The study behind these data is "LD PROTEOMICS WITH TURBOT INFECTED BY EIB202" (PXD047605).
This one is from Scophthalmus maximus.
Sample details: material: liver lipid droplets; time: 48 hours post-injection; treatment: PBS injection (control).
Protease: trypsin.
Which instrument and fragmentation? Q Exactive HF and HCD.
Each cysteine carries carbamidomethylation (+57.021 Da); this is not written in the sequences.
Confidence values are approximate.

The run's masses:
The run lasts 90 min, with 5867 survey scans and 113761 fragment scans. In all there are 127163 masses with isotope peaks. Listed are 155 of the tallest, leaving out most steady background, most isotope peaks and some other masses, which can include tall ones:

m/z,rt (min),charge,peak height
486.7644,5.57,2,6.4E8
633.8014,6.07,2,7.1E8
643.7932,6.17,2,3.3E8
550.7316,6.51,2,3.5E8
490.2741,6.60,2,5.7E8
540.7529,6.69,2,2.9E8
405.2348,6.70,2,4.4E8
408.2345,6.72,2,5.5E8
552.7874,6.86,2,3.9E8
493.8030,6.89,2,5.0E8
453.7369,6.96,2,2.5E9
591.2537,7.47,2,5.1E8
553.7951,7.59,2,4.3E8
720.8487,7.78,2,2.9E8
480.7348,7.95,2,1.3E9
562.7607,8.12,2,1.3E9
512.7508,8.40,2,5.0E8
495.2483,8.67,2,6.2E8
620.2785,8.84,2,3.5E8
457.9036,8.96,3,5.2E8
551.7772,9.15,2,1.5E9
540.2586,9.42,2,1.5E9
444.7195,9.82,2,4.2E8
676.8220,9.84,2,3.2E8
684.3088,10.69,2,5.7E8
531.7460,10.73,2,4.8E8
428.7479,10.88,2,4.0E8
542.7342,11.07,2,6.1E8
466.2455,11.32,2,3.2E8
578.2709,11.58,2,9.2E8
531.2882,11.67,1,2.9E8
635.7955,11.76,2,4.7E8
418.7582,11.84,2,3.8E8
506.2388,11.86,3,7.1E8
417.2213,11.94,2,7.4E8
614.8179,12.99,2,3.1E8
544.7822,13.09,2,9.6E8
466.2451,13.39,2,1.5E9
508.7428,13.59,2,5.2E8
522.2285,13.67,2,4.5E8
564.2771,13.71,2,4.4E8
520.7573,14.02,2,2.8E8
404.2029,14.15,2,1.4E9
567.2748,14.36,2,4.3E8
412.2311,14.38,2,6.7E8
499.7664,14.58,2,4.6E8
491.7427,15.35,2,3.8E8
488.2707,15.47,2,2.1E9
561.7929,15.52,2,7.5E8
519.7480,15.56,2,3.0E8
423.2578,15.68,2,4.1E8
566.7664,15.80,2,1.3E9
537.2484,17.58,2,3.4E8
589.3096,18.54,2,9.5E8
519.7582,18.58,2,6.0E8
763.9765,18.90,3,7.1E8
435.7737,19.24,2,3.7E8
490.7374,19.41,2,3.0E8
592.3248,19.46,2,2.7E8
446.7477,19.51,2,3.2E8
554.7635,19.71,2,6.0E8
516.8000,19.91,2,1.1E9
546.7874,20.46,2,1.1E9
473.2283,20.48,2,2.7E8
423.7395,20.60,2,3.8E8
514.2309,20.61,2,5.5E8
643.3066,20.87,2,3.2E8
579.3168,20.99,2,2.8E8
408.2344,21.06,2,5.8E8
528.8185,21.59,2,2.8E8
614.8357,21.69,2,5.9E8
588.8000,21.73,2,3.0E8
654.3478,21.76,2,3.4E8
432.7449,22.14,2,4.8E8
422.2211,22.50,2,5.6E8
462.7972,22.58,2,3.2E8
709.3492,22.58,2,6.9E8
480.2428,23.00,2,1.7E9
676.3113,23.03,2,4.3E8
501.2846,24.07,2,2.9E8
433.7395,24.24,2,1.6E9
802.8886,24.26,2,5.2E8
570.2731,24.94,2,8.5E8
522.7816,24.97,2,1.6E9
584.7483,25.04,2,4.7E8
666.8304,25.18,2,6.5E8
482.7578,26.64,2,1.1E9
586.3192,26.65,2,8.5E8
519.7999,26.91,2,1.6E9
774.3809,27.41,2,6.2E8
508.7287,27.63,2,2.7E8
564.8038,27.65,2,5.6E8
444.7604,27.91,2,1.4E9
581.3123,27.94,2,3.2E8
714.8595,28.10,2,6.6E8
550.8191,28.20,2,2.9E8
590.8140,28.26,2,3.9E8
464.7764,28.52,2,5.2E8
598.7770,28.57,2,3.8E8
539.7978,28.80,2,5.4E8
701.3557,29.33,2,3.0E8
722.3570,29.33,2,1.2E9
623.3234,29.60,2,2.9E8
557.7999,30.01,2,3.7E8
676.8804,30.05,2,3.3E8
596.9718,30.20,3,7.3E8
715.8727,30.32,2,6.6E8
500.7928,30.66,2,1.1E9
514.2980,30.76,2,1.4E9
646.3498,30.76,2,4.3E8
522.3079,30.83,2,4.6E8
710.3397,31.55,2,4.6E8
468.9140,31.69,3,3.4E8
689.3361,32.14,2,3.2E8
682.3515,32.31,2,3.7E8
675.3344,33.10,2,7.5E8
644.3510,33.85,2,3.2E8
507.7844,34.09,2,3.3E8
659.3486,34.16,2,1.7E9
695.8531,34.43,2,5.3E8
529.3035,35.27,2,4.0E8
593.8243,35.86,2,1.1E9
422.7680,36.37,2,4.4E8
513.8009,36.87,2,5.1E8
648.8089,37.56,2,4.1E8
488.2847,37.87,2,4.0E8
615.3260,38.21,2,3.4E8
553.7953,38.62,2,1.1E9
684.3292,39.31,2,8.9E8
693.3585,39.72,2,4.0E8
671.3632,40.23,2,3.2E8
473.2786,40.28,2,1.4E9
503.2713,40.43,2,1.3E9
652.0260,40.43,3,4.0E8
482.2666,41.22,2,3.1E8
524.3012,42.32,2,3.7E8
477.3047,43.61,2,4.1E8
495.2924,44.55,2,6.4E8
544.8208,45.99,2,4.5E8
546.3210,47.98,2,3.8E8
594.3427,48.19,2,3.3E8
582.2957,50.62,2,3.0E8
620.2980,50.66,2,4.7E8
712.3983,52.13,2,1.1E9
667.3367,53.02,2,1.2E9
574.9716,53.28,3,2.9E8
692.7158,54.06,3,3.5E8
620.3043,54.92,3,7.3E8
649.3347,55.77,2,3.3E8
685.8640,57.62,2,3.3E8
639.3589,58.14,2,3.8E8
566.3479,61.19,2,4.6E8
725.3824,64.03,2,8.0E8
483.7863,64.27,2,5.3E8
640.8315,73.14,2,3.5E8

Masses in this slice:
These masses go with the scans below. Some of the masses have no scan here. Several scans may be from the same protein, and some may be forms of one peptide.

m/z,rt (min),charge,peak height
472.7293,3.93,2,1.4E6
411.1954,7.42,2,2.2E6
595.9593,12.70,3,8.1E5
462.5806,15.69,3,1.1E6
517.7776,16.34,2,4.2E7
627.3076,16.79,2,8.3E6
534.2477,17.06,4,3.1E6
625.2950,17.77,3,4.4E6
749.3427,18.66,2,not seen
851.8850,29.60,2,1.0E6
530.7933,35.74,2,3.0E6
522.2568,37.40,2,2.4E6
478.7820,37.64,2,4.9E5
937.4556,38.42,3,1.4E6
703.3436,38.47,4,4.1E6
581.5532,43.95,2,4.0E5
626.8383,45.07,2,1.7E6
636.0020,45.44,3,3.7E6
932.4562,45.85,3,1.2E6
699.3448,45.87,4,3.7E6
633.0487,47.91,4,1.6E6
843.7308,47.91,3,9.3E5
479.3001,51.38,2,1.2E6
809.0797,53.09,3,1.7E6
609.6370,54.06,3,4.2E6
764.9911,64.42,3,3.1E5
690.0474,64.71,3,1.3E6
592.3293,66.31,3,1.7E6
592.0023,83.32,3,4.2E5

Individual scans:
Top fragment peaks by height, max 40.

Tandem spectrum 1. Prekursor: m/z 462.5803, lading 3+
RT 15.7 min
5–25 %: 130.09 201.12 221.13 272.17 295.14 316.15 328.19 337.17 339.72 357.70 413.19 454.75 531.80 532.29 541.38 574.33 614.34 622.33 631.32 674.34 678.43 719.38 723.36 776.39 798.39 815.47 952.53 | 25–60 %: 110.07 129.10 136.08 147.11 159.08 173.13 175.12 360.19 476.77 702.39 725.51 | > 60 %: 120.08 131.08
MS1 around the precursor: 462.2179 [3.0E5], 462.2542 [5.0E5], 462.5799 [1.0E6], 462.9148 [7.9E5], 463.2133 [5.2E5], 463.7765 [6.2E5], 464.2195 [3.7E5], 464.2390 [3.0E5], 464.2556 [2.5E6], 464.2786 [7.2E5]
Peak assignments: 175.12 -> y1 +R, 574.33 -> y5, 702.39 -> y6 +Q, 815.47 -> y7 +I, 952.53 -> y8 +H, 476.77 -> y8++, 614.34 -> y10++ +FQ, 159.08 -> b2 +SA, 531.80 -> y9-H2O++, 131.08 -> a2, 413.19 -> internal-FQH, 110.07 -> Imm-H, 120.08 -> Imm-F, 532.29 -> y9-H2O++ 13C
Leading candidate: SAFQHIQSAQLR, 99%

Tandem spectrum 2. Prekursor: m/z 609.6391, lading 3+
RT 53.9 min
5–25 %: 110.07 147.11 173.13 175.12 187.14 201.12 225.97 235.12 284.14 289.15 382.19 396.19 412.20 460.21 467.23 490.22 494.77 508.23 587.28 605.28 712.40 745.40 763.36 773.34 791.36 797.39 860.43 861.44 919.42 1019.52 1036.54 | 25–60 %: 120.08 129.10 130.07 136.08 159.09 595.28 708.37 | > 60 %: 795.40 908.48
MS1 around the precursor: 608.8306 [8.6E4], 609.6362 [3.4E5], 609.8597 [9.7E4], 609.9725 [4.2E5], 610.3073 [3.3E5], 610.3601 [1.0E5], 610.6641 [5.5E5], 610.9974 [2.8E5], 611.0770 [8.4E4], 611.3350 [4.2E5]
Peak assignments: 175.12 -> y1 +R, 467.23 -> y3 +YE, 595.28 -> y4 +Q, 708.37 -> y5 +L, 795.40 -> y6 +S, 908.48 -> y7 +I, 1036.54 -> y8 +Q, 235.12 -> b2 +PH, 508.23 -> b4 +SW, 605.28 -> b5 +P, 791.36 -> b6 +W, 396.19 -> b6++, 919.42 -> b7 +Q, 460.21 -> b7++, 1019.52 -> y8-NH3, 490.22 -> b4-H2O, 587.28 -> b5-H2O, 773.34 -> b6-H2O, 763.36 -> a6, 173.13 -> internal-IS-CO, 201.12 -> internal-IS, 284.14 -> internal-WP, 412.20 -> internal-PWQ, 110.07 -> Imm-H, 136.08 -> Imm-Y, 159.09 -> Imm-W
Leading candidate: PHSWPWQISLQYER, 99%

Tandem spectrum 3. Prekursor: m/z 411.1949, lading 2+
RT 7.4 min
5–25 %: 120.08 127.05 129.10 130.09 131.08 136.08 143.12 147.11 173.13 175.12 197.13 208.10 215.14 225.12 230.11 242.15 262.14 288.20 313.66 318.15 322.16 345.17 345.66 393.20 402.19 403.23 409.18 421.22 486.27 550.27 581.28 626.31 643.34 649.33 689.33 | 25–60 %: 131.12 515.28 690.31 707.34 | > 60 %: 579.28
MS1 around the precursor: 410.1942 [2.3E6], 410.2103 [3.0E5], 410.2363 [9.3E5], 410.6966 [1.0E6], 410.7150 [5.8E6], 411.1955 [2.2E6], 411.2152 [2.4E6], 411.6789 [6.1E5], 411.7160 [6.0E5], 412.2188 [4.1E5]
Peak assignments: 175.12 -> y1 +R, 288.20 -> y2 +L, 403.23 -> y3 +D, 550.27 -> y4 +M(+15.99), 649.33 -> y5 +V, 486.27 -> y4-CH4SO, 402.19 -> parent-H2O++
Leading candidate: GDVM(+15.99)DLR, 90%

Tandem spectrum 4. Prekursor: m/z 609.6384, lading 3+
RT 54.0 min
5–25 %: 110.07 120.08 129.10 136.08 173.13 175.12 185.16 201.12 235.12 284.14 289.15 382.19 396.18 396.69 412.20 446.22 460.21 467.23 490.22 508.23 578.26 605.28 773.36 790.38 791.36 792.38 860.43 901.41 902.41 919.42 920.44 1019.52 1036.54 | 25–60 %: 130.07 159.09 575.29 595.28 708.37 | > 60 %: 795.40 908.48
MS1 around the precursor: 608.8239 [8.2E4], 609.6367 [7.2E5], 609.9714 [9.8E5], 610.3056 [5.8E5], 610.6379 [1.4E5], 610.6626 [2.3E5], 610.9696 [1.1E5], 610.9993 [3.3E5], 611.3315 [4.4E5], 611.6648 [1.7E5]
The same precursor as scan 2 and at about the same time. The peaks in common include that scan's b7++, y1, y3, y4, y5, y6, y7 and y8.
Peak assignments: 175.12 -> y1 +R, 467.23 -> y3 +YE, 595.28 -> y4 +Q, 708.37 -> y5 +L, 795.40 -> y6 +S, 908.48 -> y7 +I, 1036.54 -> y8 +Q, 235.12 -> b2 +PH, 508.23 -> b4 +SW, 605.28 -> b5 +P, 791.36 -> b6 +W, 396.18 -> b6++, 919.42 -> b7 +Q, 460.21 -> b7++, 578.26 -> y4-NH3, 1019.52 -> y8-NH3, 490.22 -> b4-H2O, 773.36 -> b6-H2O, 901.41 -> b7-H2O, 902.41 -> b7-NH3, 173.13 -> internal-IS-CO, 201.12 -> internal-IS, 284.14 -> internal-WP, 412.20 -> internal-PWQ, 110.07 -> Imm-H, 136.08 -> Imm-Y, 159.09 -> Imm-W
Leading candidate: PHSWPWQISLQYER, 99%

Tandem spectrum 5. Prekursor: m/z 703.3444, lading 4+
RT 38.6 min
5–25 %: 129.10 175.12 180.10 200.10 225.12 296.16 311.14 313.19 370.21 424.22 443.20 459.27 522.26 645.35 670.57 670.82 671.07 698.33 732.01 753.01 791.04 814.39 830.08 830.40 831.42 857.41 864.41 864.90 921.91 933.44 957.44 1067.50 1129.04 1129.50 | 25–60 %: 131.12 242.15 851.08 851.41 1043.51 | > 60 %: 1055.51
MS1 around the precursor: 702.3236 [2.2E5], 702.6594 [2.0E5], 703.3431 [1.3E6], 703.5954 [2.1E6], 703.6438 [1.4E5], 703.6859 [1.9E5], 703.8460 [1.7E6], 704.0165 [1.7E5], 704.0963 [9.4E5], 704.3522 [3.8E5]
Peak assignments: 175.12 -> y1 +R, 459.27 -> y5, 645.35 -> y6 +W, 831.42 -> y7 +W, 1043.51 -> y9 +PD, 522.26 -> y9++, 864.41 -> y15++, 921.91 -> y16++ +D, 957.44 -> y17++ +A, 1055.51 -> y19++ +PV, 1129.04 -> y20++ +M(+15.99), 753.01 -> y20+++, 814.39 -> y22+++ +AL, 242.15 -> b2 +LQ, 370.21 -> b3 +Q, 225.12 -> b2-NH3, 424.22 -> b4-NH3, 200.10 -> internal-QA, 313.19 -> internal-QAL
Leading candidate: LQQALM(+15.99)PVADHATCSKPDWWGGAVR, 99%

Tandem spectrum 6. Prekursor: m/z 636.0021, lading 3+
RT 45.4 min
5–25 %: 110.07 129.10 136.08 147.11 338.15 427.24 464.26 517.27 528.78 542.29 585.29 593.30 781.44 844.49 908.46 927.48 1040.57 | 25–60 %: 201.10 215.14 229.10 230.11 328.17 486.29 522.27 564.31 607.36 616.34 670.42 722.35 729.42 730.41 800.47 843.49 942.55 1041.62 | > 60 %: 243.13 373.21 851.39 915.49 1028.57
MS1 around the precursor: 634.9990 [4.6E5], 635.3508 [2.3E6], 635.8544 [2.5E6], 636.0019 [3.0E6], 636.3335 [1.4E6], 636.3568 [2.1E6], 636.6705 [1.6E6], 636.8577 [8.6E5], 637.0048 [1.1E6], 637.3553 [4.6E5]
Peak assignments: 147.11 -> y1 +K, 373.21 -> y3 +PE, 486.29 -> y4 +L, 670.42 -> y6 +AI, 464.26 -> b4, 593.30 -> b5 +E, 722.35 -> b6 +E, 851.39 -> b7 +E, 129.10 -> y1-H2O, 110.07 -> Imm-H
Leading candidate: HNLVEEELGSQAILPEK, 99%
Likely interfering peptide: LEIDAIVNAANK, 2+, precursor 635.85. Ions: 243.13 -> b2, 517.27 -> y5, 542.29 -> b5, 616.34 -> y6, 729.42 -> y7, 800.47 -> y8, 915.49 -> y9, 1028.57 -> y10

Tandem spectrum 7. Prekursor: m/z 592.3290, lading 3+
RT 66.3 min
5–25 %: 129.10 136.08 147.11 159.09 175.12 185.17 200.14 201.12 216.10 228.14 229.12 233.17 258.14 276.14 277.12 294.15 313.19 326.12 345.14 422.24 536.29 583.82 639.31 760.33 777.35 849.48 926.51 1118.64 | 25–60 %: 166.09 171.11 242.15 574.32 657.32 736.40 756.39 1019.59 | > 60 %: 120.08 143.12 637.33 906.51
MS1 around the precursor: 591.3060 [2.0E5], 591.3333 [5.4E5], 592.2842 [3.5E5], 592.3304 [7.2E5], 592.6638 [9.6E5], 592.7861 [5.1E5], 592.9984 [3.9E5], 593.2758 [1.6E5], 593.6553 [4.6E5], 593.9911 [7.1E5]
Peak assignments: 147.11 -> y1 +K, 422.24 -> y3 +FQ, 637.33 -> y5 +SQ, 736.40 -> y6 +V, 849.48 -> y7 +L, 906.51 -> y8 +G, 1019.59 -> y9 +L, 1118.64 -> y10 +V, 171.11 -> b2 +AV, 242.15 -> b3 +A, 313.19 -> b4 +A, 657.32 -> b7 +SEQ, 756.39 -> b8 +V, 129.10 -> y1-H2O, 258.14 -> y2-NH3, 639.31 -> b7-H2O, 143.12 -> a2, 200.14 -> internal-QV-CO, 216.10 -> internal-SQ, 228.14 -> internal-QV, 276.14 -> internal-QF, 120.08 -> Imm-F
Leading candidate: AVAASEQVLGLVSQFQK, 99%

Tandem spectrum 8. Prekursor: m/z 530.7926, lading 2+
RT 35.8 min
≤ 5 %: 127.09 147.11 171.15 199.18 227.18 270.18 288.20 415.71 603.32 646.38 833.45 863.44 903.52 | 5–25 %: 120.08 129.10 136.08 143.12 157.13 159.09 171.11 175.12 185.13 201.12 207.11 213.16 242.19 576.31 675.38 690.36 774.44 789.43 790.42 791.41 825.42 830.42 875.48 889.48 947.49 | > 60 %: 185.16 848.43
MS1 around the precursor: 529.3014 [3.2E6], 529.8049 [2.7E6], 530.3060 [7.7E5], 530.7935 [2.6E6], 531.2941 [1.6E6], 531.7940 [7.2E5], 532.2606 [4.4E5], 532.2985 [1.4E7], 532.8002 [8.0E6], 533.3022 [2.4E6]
Peak assignments: 175.12 -> y1 +R, 288.20 -> y2 +L, 603.32 -> y4 +EW, 690.36 -> y5 +S, 791.41 -> y6 +T, 848.43 -> y7 +G, 947.49 -> y8 +V, 213.16 -> b2 +LV, 270.18 -> b3 +G, 830.42 -> y7-H2O, 415.71 -> y7-H2O++, 185.16 -> a2, 242.19 -> a3, 159.09 -> Imm-W
Leading candidate: LVGTSEWLR, 99%

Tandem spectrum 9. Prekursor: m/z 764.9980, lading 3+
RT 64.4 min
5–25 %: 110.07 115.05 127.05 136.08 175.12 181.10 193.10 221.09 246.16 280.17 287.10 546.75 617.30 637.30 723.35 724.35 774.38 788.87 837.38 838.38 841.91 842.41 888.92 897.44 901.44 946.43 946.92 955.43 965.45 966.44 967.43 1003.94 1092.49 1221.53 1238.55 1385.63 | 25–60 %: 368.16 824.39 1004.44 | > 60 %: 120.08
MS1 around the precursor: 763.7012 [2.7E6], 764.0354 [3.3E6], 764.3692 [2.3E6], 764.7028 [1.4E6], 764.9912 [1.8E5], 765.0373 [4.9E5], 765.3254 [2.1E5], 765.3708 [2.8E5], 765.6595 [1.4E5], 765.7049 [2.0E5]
Peak assignments: 175.12 -> y1 +R, 824.39 -> y6, 955.43 -> y7 +M, 1092.49 -> y8 +H, 546.75 -> y8++, 1221.53 -> y9 +E, 724.35 -> y11++ +LL, 788.87 -> y12++ +E, 888.92 -> y14++ +EA, 946.43 -> y15++ +D, 1003.94 -> y16++ +D, 115.05 -> b2 +GG, 287.10 -> b4 +GD, 110.07 -> Imm-H, 136.08 -> Imm-Y, 1004.44 -> y16++ 13C
Leading candidate: GGGDDDEAELLEHMEEDLYR, 90%

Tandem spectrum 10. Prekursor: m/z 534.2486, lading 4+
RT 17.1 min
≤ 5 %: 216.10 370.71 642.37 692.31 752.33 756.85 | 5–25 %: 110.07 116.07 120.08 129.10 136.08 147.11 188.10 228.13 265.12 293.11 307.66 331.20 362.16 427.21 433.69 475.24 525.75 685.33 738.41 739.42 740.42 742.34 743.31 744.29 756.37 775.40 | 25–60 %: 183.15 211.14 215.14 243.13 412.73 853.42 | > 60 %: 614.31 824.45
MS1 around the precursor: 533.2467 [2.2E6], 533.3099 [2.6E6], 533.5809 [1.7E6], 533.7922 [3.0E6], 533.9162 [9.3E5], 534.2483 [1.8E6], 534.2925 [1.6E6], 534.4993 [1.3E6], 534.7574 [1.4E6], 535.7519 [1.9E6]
Peak assignments: 147.11 -> y1 +K, 331.20 -> y3 +PS, 362.16 -> b3 +HSH, 475.24 -> b4 +L, 433.69 -> b7++ +FED, 129.10 -> y1-H2O, 110.07 -> Imm-H, 120.08 -> Imm-F, 136.08 -> Imm-Y
Leading candidate: HSHLFEDVEDTSYKDPSK, 90%

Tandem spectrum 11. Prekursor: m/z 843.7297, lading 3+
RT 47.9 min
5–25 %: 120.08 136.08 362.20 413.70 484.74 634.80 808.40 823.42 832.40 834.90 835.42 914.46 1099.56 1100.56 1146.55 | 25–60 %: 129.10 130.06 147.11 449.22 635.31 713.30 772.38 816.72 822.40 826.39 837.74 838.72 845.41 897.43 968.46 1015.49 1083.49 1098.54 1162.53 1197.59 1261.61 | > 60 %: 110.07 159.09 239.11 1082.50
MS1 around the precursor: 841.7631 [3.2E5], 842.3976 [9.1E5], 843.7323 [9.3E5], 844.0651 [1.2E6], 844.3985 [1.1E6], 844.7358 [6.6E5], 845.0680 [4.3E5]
Peak assignments: 147.11 -> y1 +K, 362.20 -> y3 +NT, 635.31 -> y5 +CI, 772.38 -> y6 +H, 914.46 -> y8 +AA, 1015.49 -> y9 +T, 1162.53 -> y10 +M(+15.99), 1261.61 -> y11 +V, 239.11 -> b2 +HT, 713.30 -> b7, 826.39 -> b8 +I, 413.70 -> b8++, 897.43 -> b9 +A, 449.22 -> b9++, 968.46 -> b10 +A, 484.74 -> b10++, 1082.50 -> b11 +N, 634.80 -> b12++ +W, 129.10 -> y1-H2O, 1098.54 -> y10-CH4SO, 822.40 -> parent-CH4SO+++, 837.74 -> parent-H2O+++, 110.07 -> Imm-H, 159.09 -> Imm-W
Leading candidate: HTCGGSLIAANWVM(+15.99)TAAHCINTK, 99%

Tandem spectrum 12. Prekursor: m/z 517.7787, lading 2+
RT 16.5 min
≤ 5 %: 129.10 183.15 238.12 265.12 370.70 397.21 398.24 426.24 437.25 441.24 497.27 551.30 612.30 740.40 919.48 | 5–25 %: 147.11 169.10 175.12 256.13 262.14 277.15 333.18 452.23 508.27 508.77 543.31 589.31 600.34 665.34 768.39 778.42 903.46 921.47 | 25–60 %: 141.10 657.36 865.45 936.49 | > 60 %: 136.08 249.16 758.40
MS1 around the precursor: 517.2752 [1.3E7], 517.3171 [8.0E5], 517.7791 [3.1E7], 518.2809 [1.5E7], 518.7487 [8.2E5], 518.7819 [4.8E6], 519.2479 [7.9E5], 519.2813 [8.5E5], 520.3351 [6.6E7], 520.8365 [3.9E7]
Peak assignments: 147.11 -> y1 +K, 262.14 -> y2 +D, 333.18 -> y3 +A, 543.31 -> y5 +PI, 600.34 -> y6 +G, 657.36 -> y7 +G, 758.40 -> y8 +T, 921.47 -> y9 +Y, 277.15 -> b2 +LY, 129.10 -> y1-H2O, 740.40 -> y8-H2O, 370.70 -> y8-H2O++, 903.46 -> y9-H2O, 452.23 -> y9-H2O++, 249.16 -> a2, 508.77 -> parent-H2O++, 265.12 -> internal-YT, 397.21 -> internal-PIAD, 136.08 -> Imm-Y
Leading candidate: LYTGGPIADK, 99%

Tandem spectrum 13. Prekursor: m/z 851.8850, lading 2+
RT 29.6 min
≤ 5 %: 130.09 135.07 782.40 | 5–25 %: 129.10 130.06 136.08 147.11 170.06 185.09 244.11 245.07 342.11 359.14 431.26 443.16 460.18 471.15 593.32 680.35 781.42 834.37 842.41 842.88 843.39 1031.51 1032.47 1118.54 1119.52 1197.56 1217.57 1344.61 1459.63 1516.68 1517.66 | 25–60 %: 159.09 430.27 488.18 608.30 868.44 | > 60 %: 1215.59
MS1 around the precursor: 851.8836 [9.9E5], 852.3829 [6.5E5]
Peak assignments: 147.11 -> y1 +K, 430.27 -> y4 +PSV, 593.32 -> y5 +Y, 781.42 -> y7 +TS, 868.44 -> y8 +S, 1031.51 -> y9 +Y, 1118.54 -> y10 +S, 1215.59 -> y11 +P, 608.30 -> y11++, 1516.68 -> y14 +GDE, 244.11 -> b2 +WG, 359.14 -> b3 +D, 488.18 -> b4 +E, 129.10 -> y1-H2O, 130.09 -> y1-NH3, 1197.56 -> y11-H2O, 460.18 -> a4, 842.88 -> parent-H2O++, 185.09 -> internal-PS, 245.07 -> internal-DE, 136.08 -> Imm-Y, 159.09 -> Imm-W
Leading candidate: WGDEPSYSTSYPSVK, 99%

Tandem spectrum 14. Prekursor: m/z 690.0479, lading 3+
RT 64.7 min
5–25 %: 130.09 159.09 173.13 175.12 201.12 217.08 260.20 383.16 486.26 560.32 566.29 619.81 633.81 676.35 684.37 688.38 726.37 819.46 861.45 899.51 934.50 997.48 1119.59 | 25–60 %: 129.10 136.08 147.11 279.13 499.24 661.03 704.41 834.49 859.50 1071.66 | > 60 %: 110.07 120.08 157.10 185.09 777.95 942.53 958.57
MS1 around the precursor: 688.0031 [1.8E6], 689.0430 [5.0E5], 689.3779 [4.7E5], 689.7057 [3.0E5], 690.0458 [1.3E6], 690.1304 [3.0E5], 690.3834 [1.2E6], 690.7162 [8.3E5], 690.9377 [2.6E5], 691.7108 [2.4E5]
Peak assignments: 147.11 -> y1 +K, 260.20 -> y2 +I, 560.32 -> y4 +HY, 859.50 -> y7 +SIV, 958.57 -> y8 +V, 1071.66 -> y9 +I, 704.41 -> y12++ +AQH, 777.95 -> y13++ +F, 834.49 -> y14++ +L, 942.53 -> y16++ +SE, 661.03 -> y17+++ +P, 185.09 -> b2 +SP, 997.48 -> b9, 499.24 -> b9++, 129.10 -> y1-H2O, 130.09 -> y1-NH3, 383.16 -> b4-H2O, 157.10 -> a2, 684.37 -> parent-NH3+++, 173.13 -> internal-SI-CO, 201.12 -> internal-SI, 217.08 -> internal-SE, 110.07 -> Imm-H, 120.08 -> Imm-F, 136.08 -> Imm-Y
Leading candidate: SPSELFAQHIVSIVHYIK, 99%

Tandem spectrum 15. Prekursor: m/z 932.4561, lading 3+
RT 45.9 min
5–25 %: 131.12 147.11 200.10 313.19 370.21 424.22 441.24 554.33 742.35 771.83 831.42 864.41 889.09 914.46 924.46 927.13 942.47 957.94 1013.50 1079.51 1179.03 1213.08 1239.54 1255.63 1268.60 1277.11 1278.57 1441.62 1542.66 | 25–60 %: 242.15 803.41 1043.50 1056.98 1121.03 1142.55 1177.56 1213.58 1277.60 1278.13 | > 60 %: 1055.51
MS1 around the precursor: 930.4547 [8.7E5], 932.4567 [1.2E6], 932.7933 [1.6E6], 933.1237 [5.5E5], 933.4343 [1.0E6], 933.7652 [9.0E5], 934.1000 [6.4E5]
Peak assignments: 831.42 -> y7, 1043.50 -> y9 +PD, 864.41 -> y15++, 1055.51 -> y19++, 1121.03 -> y20++ +M, 1177.56 -> y21++ +L, 1213.08 -> y22++ +A, 1277.11 -> y23++ +Q, 242.15 -> b2 +LQ, 370.21 -> b3 +Q, 441.24 -> b4 +A, 554.33 -> b5 +L, 1268.60 -> y23-NH3++, 424.22 -> b4-NH3, 200.10 -> internal-QA, 313.19 -> internal-QAL, 1213.58 -> y22++ 13C
Leading candidate: LQQALMPVADHATCSKPDWWGGAVR selected as M+1, 90%

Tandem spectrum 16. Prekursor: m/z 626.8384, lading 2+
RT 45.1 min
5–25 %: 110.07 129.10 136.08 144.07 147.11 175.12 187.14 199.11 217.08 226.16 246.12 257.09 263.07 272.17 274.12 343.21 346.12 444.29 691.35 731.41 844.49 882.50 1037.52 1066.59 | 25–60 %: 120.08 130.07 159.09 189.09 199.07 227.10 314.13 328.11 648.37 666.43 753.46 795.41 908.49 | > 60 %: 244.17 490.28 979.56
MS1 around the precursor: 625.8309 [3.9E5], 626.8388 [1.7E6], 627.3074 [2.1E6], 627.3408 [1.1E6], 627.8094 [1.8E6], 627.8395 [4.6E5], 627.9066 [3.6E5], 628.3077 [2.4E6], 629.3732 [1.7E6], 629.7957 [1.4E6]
Peak assignments: 175.12 -> y1 +R, 272.17 -> y2 +P, 343.21 -> y3 +A, 666.43 -> y6 +PLL, 753.46 -> y7 +S, 882.50 -> y8 +E, 979.56 -> y9 +P, 490.28 -> y9++, 1066.59 -> y10 +S, 274.12 -> b2 +WS, 246.12 -> a2, 314.13 -> internal-SPE, 159.09 -> Imm-W
Leading candidate: WSPESPLLAPR, 99%
Likely interfering peptide: DTELM(+15.99)GFSIPK, 2+, precursor 627.31. Ions: 147.11 -> y1, 217.08 -> b2, 244.17 -> y2, 346.12 -> b3, 444.29 -> y4, 648.37 -> y6, 795.41 -> y7, 908.49 -> y8

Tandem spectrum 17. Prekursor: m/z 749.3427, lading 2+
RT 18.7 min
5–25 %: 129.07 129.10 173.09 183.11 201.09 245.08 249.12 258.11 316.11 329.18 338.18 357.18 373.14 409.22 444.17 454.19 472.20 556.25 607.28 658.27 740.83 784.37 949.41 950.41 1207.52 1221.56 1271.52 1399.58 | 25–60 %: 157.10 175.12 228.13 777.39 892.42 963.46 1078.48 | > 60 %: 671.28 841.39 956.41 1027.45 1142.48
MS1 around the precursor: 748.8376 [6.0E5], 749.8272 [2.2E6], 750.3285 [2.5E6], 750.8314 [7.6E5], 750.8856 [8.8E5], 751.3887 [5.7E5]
Peak assignments: 949.41 -> y8, 129.10 -> y1-H2O, 249.12 -> a2, 950.41 -> y8 13C
Leading candidate: EFATVDTEEDVNK selected as M+1, 60%

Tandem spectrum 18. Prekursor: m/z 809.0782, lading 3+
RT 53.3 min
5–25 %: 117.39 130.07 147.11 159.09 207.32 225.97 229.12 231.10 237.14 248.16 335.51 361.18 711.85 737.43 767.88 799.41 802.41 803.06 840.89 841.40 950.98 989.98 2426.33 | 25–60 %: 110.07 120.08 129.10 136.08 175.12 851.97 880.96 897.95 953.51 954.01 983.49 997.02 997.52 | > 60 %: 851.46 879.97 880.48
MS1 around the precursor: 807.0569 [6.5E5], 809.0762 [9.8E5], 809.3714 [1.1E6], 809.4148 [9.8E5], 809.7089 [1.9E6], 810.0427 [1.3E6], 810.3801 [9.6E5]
Peak assignments: no assignments
Leading candidate: no reliable match

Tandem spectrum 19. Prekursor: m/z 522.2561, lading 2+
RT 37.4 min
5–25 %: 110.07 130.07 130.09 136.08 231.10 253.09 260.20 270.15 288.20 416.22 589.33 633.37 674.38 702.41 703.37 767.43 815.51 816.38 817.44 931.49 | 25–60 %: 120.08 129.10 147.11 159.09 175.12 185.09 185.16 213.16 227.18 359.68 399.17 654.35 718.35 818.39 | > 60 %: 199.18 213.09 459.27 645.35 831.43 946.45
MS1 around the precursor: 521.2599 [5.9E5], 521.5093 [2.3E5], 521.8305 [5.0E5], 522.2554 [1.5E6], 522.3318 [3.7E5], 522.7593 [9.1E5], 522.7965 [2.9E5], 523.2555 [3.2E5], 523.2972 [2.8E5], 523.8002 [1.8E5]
Compared with scan 5, the neutral mass is about 1766.85 Da lighter. The peaks in common include that scan's y1, y5, y6 and y7.
Peak assignments: 175.12 -> y1 +R, 459.27 -> y5, 645.35 -> y6 +W, 831.43 -> y7 +W, 946.45 -> y8 +D, 213.09 -> b2 +PD, 399.17 -> b3 +W, 185.09 -> a2, 159.09 -> Imm-W
Leading candidate: PDWWGGAVR, 99%

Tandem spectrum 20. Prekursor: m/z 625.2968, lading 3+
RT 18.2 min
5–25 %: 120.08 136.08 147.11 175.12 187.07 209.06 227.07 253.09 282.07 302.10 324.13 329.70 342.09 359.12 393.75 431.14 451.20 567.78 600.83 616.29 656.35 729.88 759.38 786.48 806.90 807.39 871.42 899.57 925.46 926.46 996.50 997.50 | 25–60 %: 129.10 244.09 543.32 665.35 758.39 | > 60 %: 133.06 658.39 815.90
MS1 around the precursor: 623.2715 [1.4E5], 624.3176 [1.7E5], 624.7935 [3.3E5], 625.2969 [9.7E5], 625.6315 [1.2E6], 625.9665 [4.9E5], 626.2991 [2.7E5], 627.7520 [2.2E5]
Peak assignments: 175.12 -> y1 +R, 658.39 -> y6, 329.70 -> y6++, 786.48 -> y7 +K, 393.75 -> y7++, 899.57 -> y8 +I, 543.32 -> y10++ +GE, 600.83 -> y11++ +D, 665.35 -> y12++ +E, 729.88 -> y13++ +E, 758.39 -> y14++ +G, 815.90 -> y15++ +D, 244.09 -> b2 +DQ, 359.12 -> b3 +D, 656.35 -> y12-H2O++, 806.90 -> y15-H2O++, 807.39 -> y15-NH3++, 871.42 -> y16-NH3++, 227.07 -> b2-NH3, 342.09 -> b3-NH3, 187.07 -> internal-GE, 302.10 -> internal-DGE, 431.14 -> internal-DGEE
Leading candidate: DQDGEEDGEIKPTLTAR, 99%

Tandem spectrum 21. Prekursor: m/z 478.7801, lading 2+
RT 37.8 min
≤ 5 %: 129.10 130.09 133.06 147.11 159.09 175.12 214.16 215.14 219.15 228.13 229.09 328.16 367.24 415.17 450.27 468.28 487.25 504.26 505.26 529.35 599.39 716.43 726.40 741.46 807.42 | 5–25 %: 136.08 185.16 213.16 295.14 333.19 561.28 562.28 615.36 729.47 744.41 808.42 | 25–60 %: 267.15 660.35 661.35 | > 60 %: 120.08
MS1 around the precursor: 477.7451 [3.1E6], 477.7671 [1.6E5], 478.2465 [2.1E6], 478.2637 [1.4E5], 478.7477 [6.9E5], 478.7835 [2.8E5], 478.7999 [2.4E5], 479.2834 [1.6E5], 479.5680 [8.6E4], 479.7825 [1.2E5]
Peak assignments: 175.12 -> y1 +R, 615.36 -> y5, 744.41 -> y6 +E, 213.16 -> b2 +VL, 726.40 -> y6-H2O, 185.16 -> a2
Leading candidate: VLEPVLMR, 40%

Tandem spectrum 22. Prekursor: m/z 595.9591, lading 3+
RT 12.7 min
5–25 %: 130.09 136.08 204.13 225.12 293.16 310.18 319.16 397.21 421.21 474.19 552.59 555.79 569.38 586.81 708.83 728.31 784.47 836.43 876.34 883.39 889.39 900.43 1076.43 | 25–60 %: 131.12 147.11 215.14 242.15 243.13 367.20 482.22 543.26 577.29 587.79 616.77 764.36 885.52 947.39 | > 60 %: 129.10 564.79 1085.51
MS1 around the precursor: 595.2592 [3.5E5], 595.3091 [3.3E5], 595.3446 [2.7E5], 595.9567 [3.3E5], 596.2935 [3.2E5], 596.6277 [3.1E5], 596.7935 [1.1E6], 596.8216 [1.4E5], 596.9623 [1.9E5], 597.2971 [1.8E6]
Peak assignments: 147.11 -> y1 +K, 889.39 -> y8, 1085.51 -> y10 +PV, 543.26 -> y10++, 616.77 -> y11++ +M(+15.99), 708.83 -> y13++ +AL, 242.15 -> b2 +LQ, 129.10 -> y1-H2O, 130.09 -> y1-NH3, 764.36 -> y14-NH3++, 225.12 -> b2-NH3
Leading candidate: LQQALM(+15.99)PVADHATCSK, 90%

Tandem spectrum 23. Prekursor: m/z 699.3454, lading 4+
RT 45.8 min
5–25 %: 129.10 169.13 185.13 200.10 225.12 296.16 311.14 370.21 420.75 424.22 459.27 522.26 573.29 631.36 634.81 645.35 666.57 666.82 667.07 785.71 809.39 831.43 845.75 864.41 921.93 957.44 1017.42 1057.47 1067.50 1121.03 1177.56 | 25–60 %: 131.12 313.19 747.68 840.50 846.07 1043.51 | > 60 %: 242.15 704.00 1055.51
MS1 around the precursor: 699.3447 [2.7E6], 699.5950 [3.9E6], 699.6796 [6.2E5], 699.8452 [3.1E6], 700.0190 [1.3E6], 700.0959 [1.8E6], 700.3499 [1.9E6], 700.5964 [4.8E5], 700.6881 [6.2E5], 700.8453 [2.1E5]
Against scan 5, this peptide measures about 16.00 Da lighter. The peaks in common include that scan's y6, y7, y9, y9++, y15++, y16++, y17++ and y19++. Shifted by that mass, divided by the ion's charge: that scan's y20++ to 1121.03, y20+++ to 747.68.
Peak assignments: 459.27 -> y5, 645.35 -> y6 +W, 831.43 -> y7 +W, 1043.51 -> y9 +PD, 522.26 -> y9++, 864.41 -> y15++, 921.93 -> y16++ +D, 957.44 -> y17++ +A, 1055.51 -> y19++ +PV, 704.00 -> y19+++, 1121.03 -> y20++ +M, 747.68 -> y20+++, 1177.56 -> y21++ +L, 242.15 -> b2 +LQ, 370.21 -> b3 +Q, 225.12 -> b2-NH3, 424.22 -> b4-NH3, 185.13 -> internal-AL, 200.10 -> internal-QA, 313.19 -> internal-QAL
Leading candidate: LQQALMPVADHATCSKPDWWGGAVR, 99%

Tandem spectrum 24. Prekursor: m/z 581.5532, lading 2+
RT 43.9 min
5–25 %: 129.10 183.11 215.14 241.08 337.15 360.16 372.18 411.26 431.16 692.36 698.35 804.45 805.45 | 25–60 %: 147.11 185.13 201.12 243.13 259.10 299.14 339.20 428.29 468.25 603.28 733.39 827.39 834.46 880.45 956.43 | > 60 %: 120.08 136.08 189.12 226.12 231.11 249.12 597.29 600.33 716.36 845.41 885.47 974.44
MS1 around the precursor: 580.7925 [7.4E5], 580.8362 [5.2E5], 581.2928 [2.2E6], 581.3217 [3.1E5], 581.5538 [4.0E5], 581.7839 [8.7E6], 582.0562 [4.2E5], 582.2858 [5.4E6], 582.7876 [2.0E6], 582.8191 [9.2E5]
Peak assignments: no assignments
Leading candidate: unknown

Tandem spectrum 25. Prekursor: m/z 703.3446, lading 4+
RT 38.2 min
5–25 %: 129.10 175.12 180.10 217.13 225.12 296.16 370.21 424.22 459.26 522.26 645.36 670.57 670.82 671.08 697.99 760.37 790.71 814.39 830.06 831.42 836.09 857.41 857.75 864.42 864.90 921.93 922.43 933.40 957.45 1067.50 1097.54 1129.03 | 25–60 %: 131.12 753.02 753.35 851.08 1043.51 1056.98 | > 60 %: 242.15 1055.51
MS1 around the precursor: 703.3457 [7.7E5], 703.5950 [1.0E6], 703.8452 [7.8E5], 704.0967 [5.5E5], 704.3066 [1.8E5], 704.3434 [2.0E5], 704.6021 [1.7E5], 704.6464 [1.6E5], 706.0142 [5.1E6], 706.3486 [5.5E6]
The same precursor as scan 5 and at about the same time. Recurring here: scan 5's y9++, y15++, y16++, y17++, y19++, y20++, y20+++ and y22+++.
Peak assignments: 175.12 -> y1 +R, 459.26 -> y5, 645.36 -> y6 +W, 831.42 -> y7 +W, 1043.51 -> y9 +PD, 522.26 -> y9++, 760.37 -> y13++, 864.42 -> y15++ +HA, 921.93 -> y16++ +D, 957.45 -> y17++ +A, 1055.51 -> y19++ +PV, 1129.03 -> y20++ +M(+15.99), 753.02 -> y20+++, 790.71 -> y21+++ +L, 814.39 -> y22+++ +A, 242.15 -> b2 +LQ, 370.21 -> b3 +Q, 225.12 -> b2-NH3, 424.22 -> b4-NH3, 753.35 -> y20+++ 13C, 922.43 -> y16++ 13C
Leading candidate: LQQALM(+15.99)PVADHATCSKPDWWGGAVR, 99%

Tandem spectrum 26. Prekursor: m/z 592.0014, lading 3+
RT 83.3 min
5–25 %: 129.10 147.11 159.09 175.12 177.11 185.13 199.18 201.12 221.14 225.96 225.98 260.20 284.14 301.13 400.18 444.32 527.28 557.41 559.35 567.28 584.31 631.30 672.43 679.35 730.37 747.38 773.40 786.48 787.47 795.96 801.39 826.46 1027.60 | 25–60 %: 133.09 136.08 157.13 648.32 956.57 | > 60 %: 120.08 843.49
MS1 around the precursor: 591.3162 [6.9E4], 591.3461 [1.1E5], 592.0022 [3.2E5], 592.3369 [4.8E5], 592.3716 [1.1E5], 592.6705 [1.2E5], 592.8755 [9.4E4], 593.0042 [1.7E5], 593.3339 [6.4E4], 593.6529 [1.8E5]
Peak assignments: 147.11 -> y1 +K, 260.20 -> y2 +I, 444.32 -> y4 +AL, 557.41 -> y5 +I, 672.43 -> y6 +D, 786.48 -> y7 +N, 843.49 -> y8 +G, 956.57 -> y9 +L, 1027.60 -> y10 +A, 301.13 -> b2 +WN, 648.32 -> b5 +SIF, 747.38 -> b6 +V, 129.10 -> y1-H2O, 826.46 -> y8-NH3, 631.30 -> b5-NH3, 730.37 -> b6-NH3, 801.39 -> b7-NH3, 157.13 -> internal-AL-CO, 185.13 -> internal-AL, 201.12 -> internal-SI, 400.18 -> internal-LGND, 120.08 -> Imm-F, 159.09 -> Imm-W
Leading candidate: WNSIFVALGNDIALIK, 99%

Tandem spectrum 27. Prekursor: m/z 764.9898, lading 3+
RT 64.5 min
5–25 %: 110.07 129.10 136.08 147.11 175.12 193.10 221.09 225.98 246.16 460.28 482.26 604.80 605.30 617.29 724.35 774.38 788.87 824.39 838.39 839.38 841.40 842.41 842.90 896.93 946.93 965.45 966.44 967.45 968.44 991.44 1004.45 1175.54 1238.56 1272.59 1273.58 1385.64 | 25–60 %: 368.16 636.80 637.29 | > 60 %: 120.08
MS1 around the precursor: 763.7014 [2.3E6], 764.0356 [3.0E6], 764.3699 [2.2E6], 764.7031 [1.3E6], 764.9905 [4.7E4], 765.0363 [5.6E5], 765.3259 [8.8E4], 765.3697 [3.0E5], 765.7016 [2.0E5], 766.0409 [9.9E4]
The same precursor as scan 9 and at about the same time. Recurring here: that scan's y1, y6, y11++ and y12++.
Peak assignments: 175.12 -> y1 +R, 824.39 -> y6, 724.35 -> y11++, 788.87 -> y12++ +E, 110.07 -> Imm-H, 136.08 -> Imm-Y
Leading candidate: GGGDDDEAELLEHMEEDLYR, 60%

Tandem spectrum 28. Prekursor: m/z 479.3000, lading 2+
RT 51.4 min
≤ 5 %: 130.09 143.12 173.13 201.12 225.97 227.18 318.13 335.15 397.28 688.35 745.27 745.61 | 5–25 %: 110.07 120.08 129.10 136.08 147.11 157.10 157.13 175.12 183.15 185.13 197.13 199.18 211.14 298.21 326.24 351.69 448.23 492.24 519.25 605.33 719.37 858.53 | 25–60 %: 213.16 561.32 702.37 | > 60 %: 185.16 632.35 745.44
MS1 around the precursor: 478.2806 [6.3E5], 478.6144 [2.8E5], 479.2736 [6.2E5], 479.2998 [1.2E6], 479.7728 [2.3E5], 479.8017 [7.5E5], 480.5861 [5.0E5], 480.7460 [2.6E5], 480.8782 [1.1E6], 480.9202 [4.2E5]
Peak assignments: 175.12 -> y1 +R, 335.15 -> y2 +C, 448.23 -> y3 +I, 561.32 -> y4 +L, 632.35 -> y5 +A, 745.44 -> y6 +L, 858.53 -> y7 +L, 213.16 -> b2 +VL, 326.24 -> b3 +L, 397.28 -> b4 +A, 318.13 -> y2-NH3, 185.16 -> a2, 199.18 -> internal-LL-CO, 227.18 -> internal-LL, 298.21 -> internal-LLA
Leading candidate: VLLALICR, 85%; else VLLAILCR, 10%
Leucine and isoleucine cannot be told apart here.

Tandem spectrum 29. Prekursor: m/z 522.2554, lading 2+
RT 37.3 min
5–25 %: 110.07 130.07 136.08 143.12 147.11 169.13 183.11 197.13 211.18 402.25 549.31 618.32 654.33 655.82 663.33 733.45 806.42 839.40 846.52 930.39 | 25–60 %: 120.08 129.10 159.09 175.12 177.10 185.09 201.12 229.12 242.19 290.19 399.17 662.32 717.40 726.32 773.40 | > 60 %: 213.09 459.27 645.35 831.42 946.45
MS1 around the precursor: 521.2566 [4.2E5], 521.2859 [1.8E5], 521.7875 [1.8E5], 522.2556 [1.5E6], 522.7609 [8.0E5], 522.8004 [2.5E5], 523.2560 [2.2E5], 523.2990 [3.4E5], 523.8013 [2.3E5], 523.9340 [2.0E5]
The same precursor as scan 19 and at about the same time. The peaks in common include that scan's b2, b3, y1, y5, y6, y7 and y8.
Peak assignments: 175.12 -> y1 +R, 402.25 -> y4 +GAV, 459.27 -> y5 +G, 645.35 -> y6 +W, 831.42 -> y7 +W, 946.45 -> y8 +D, 213.09 -> b2 +PD, 399.17 -> b3 +W, 185.09 -> a2, 159.09 -> Imm-W
Leading candidate: PDWWGGAVR, 99%

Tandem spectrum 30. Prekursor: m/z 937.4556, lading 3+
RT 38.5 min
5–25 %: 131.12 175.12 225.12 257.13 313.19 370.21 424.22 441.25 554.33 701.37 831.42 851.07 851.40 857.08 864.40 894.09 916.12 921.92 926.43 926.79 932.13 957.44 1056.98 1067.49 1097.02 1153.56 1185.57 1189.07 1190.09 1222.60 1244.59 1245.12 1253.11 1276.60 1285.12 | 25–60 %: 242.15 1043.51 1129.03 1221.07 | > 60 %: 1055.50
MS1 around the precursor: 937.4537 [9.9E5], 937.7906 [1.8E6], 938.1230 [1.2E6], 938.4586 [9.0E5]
The same neutral mass as scan 5, in a different charge state and at about the same time. The peaks in common include that scan's y1, y7, y9, y15++, y16++, y17++, y19++ and y20++.
Peak assignments: 175.12 -> y1 +R, 831.42 -> y7, 1043.51 -> y9 +PD, 864.40 -> y15++, 921.92 -> y16++ +D, 957.44 -> y17++ +A, 1055.50 -> y19++ +PV, 1129.03 -> y20++ +M(+15.99), 1185.57 -> y21++ +L, 1221.07 -> y22++ +A, 1285.12 -> y23++ +Q, 857.08 -> y23+++, 242.15 -> b2 +LQ, 370.21 -> b3 +Q, 441.25 -> b4 +A, 554.33 -> b5 +L, 701.37 -> b6 +M(+15.99), 1097.02 -> y20-CH4SO++, 1153.56 -> y21-CH4SO++, 1253.11 -> y23-CH4SO++, 1276.60 -> y23-NH3++, 225.12 -> b2-NH3, 424.22 -> b4-NH3, 916.12 -> parent-CH4SO+++, 257.13 -> internal-QQ, 313.19 -> internal-QAL
Leading candidate: LQQALM(+15.99)PVADHATCSKPDWWGGAVR, 90%

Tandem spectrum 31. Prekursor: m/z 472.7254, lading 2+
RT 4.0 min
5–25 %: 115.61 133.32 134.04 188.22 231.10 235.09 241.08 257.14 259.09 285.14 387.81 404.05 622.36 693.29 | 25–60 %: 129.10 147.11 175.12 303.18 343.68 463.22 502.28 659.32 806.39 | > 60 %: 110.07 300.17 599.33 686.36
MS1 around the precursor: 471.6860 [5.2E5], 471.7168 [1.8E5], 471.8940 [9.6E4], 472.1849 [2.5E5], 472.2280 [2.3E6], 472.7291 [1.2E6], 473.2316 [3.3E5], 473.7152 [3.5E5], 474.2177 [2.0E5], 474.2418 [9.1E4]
Peak assignments: 175.12 -> y1 +R, 303.18 -> y2 +Q, 502.28 -> y4 +AQ, 599.33 -> y5 +P, 300.17 -> y5++, 686.36 -> y6 +S, 343.68 -> y6++, 259.09 -> b2 +EE, 241.08 -> b2-H2O, 231.10 -> a2
Leading candidate: EESPAQQR, 99%

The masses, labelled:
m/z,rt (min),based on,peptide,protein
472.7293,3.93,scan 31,EESPAQQR,Putative thyroid hormone receptor-associated protein 3-like (A0A2U9CXN5)
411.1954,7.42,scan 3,GDVM(+15.99)DLR,Putative thyroid hormone receptor-associated protein 3-like (A0A2U9CXN5)
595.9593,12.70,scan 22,LQQALM(+15.99)PVADHATCSK,ela3l
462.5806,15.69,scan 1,SAFQHIQSAQLR,Putative thyroid hormone receptor-associated protein 3-like (A0A2U9CXN5)
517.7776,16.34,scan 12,LYTGGPIADK,ela3l
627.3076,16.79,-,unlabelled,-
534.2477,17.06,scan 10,HSHLFEDVEDTSYKDPSK,Putative thyroid hormone receptor-associated protein 3-like (A0A2U9CXN5)
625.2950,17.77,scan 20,DQDGEEDGEIKPTLTAR,Putative thyroid hormone receptor-associated protein 3-like (A0A2U9CXN5)
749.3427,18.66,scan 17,EFATVDTEEDVNK selected as M+1 (uncertain),"Malonyl-CoA decarboxylase, mitochondrial (A0A8D3AK32), if the peptide is right"
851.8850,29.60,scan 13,WGDEPSYSTSYPSVK,Putative thyroid hormone receptor-associated protein 3-like (A0A2U9CXN5)
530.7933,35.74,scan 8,LVGTSEWLR,"Malonyl-CoA decarboxylase, mitochondrial (A0A8D3AK32)"
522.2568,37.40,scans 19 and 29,PDWWGGAVR,ela3l
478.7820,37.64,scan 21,VLEPVLMR (only a guess),"Malonyl-CoA decarboxylase, mitochondrial (A0A8D3AK32), if the peptide is right"
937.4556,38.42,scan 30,LQQALM(+15.99)PVADHATCSKPDWWGGAVR,ela3l
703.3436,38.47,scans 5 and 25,LQQALM(+15.99)PVADHATCSKPDWWGGAVR,ela3l
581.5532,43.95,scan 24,unlabelled,-
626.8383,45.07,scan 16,WSPESPLLAPR,COLGALT1
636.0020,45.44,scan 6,HNLVEEELGSQAILPEK,ela3l
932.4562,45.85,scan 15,LQQALMPVADHATCSKPDWWGGAVR selected as M+1,ela3l
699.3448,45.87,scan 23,LQQALMPVADHATCSKPDWWGGAVR,ela3l
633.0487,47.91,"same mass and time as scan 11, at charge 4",HTCGGSLIAANWVM(+15.99)TAAHCINTK,ela3l
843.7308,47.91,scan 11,HTCGGSLIAANWVM(+15.99)TAAHCINTK,ela3l
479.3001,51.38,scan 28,VLLALICR,COLGALT1
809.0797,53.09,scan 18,unlabelled,-
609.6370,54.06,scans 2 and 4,PHSWPWQISLQYER,ela3l
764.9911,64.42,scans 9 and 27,GGGDDDEAELLEHMEEDLYR,Putative thyroid hormone receptor-associated protein 3-like (A0A2U9CXN5)
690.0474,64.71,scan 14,SPSELFAQHIVSIVHYIK,Putative thyroid hormone receptor-associated protein 3-like (A0A2U9CXN5)
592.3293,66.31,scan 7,AVAASEQVLGLVSQFQK,"Malonyl-CoA decarboxylase, mitochondrial (A0A8D3AK32)"
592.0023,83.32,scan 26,WNSIFVALGNDIALIK,ela3l

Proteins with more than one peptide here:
- Scans 1, 3, 9, 10, 13, 14, 20 and 31: 8 peptides of Putative thyroid hormone receptor-associated protein 3-like (SMAX5B_015562, A0A2U9CXN5). These scans cover residues 411-427, 433-447, 453-472, 519-526, 570-581, 583-600, 650-667 and 671-677 of its 929 residues. Scan 27 may belong here too.
- Scans 2, 4, 5, 6, 11, 12, 15, 19, 22, 23, 25, 26, 29 and 30: 8 peptides of Elastase 3 like (ela3l, A0A8D3A538). These scans cover residues 119-132, 138-160, 170-186, 193-208 and 245-279 of its 357 residues.
- Scans 7 and 8: 2 peptides of Malonyl-CoA decarboxylase, mitochondrial (A0A8D3AK32). These scans cover residues 483-491 and 578-594 of its 598 residues. Scans 17 and 21 may belong here too.
- Scans 16 and 28: 2 peptides of procollagen galactosyltransferase (COLGALT1, A0A2U9CQZ5). These scans cover residues 34-52 of its 613 residues.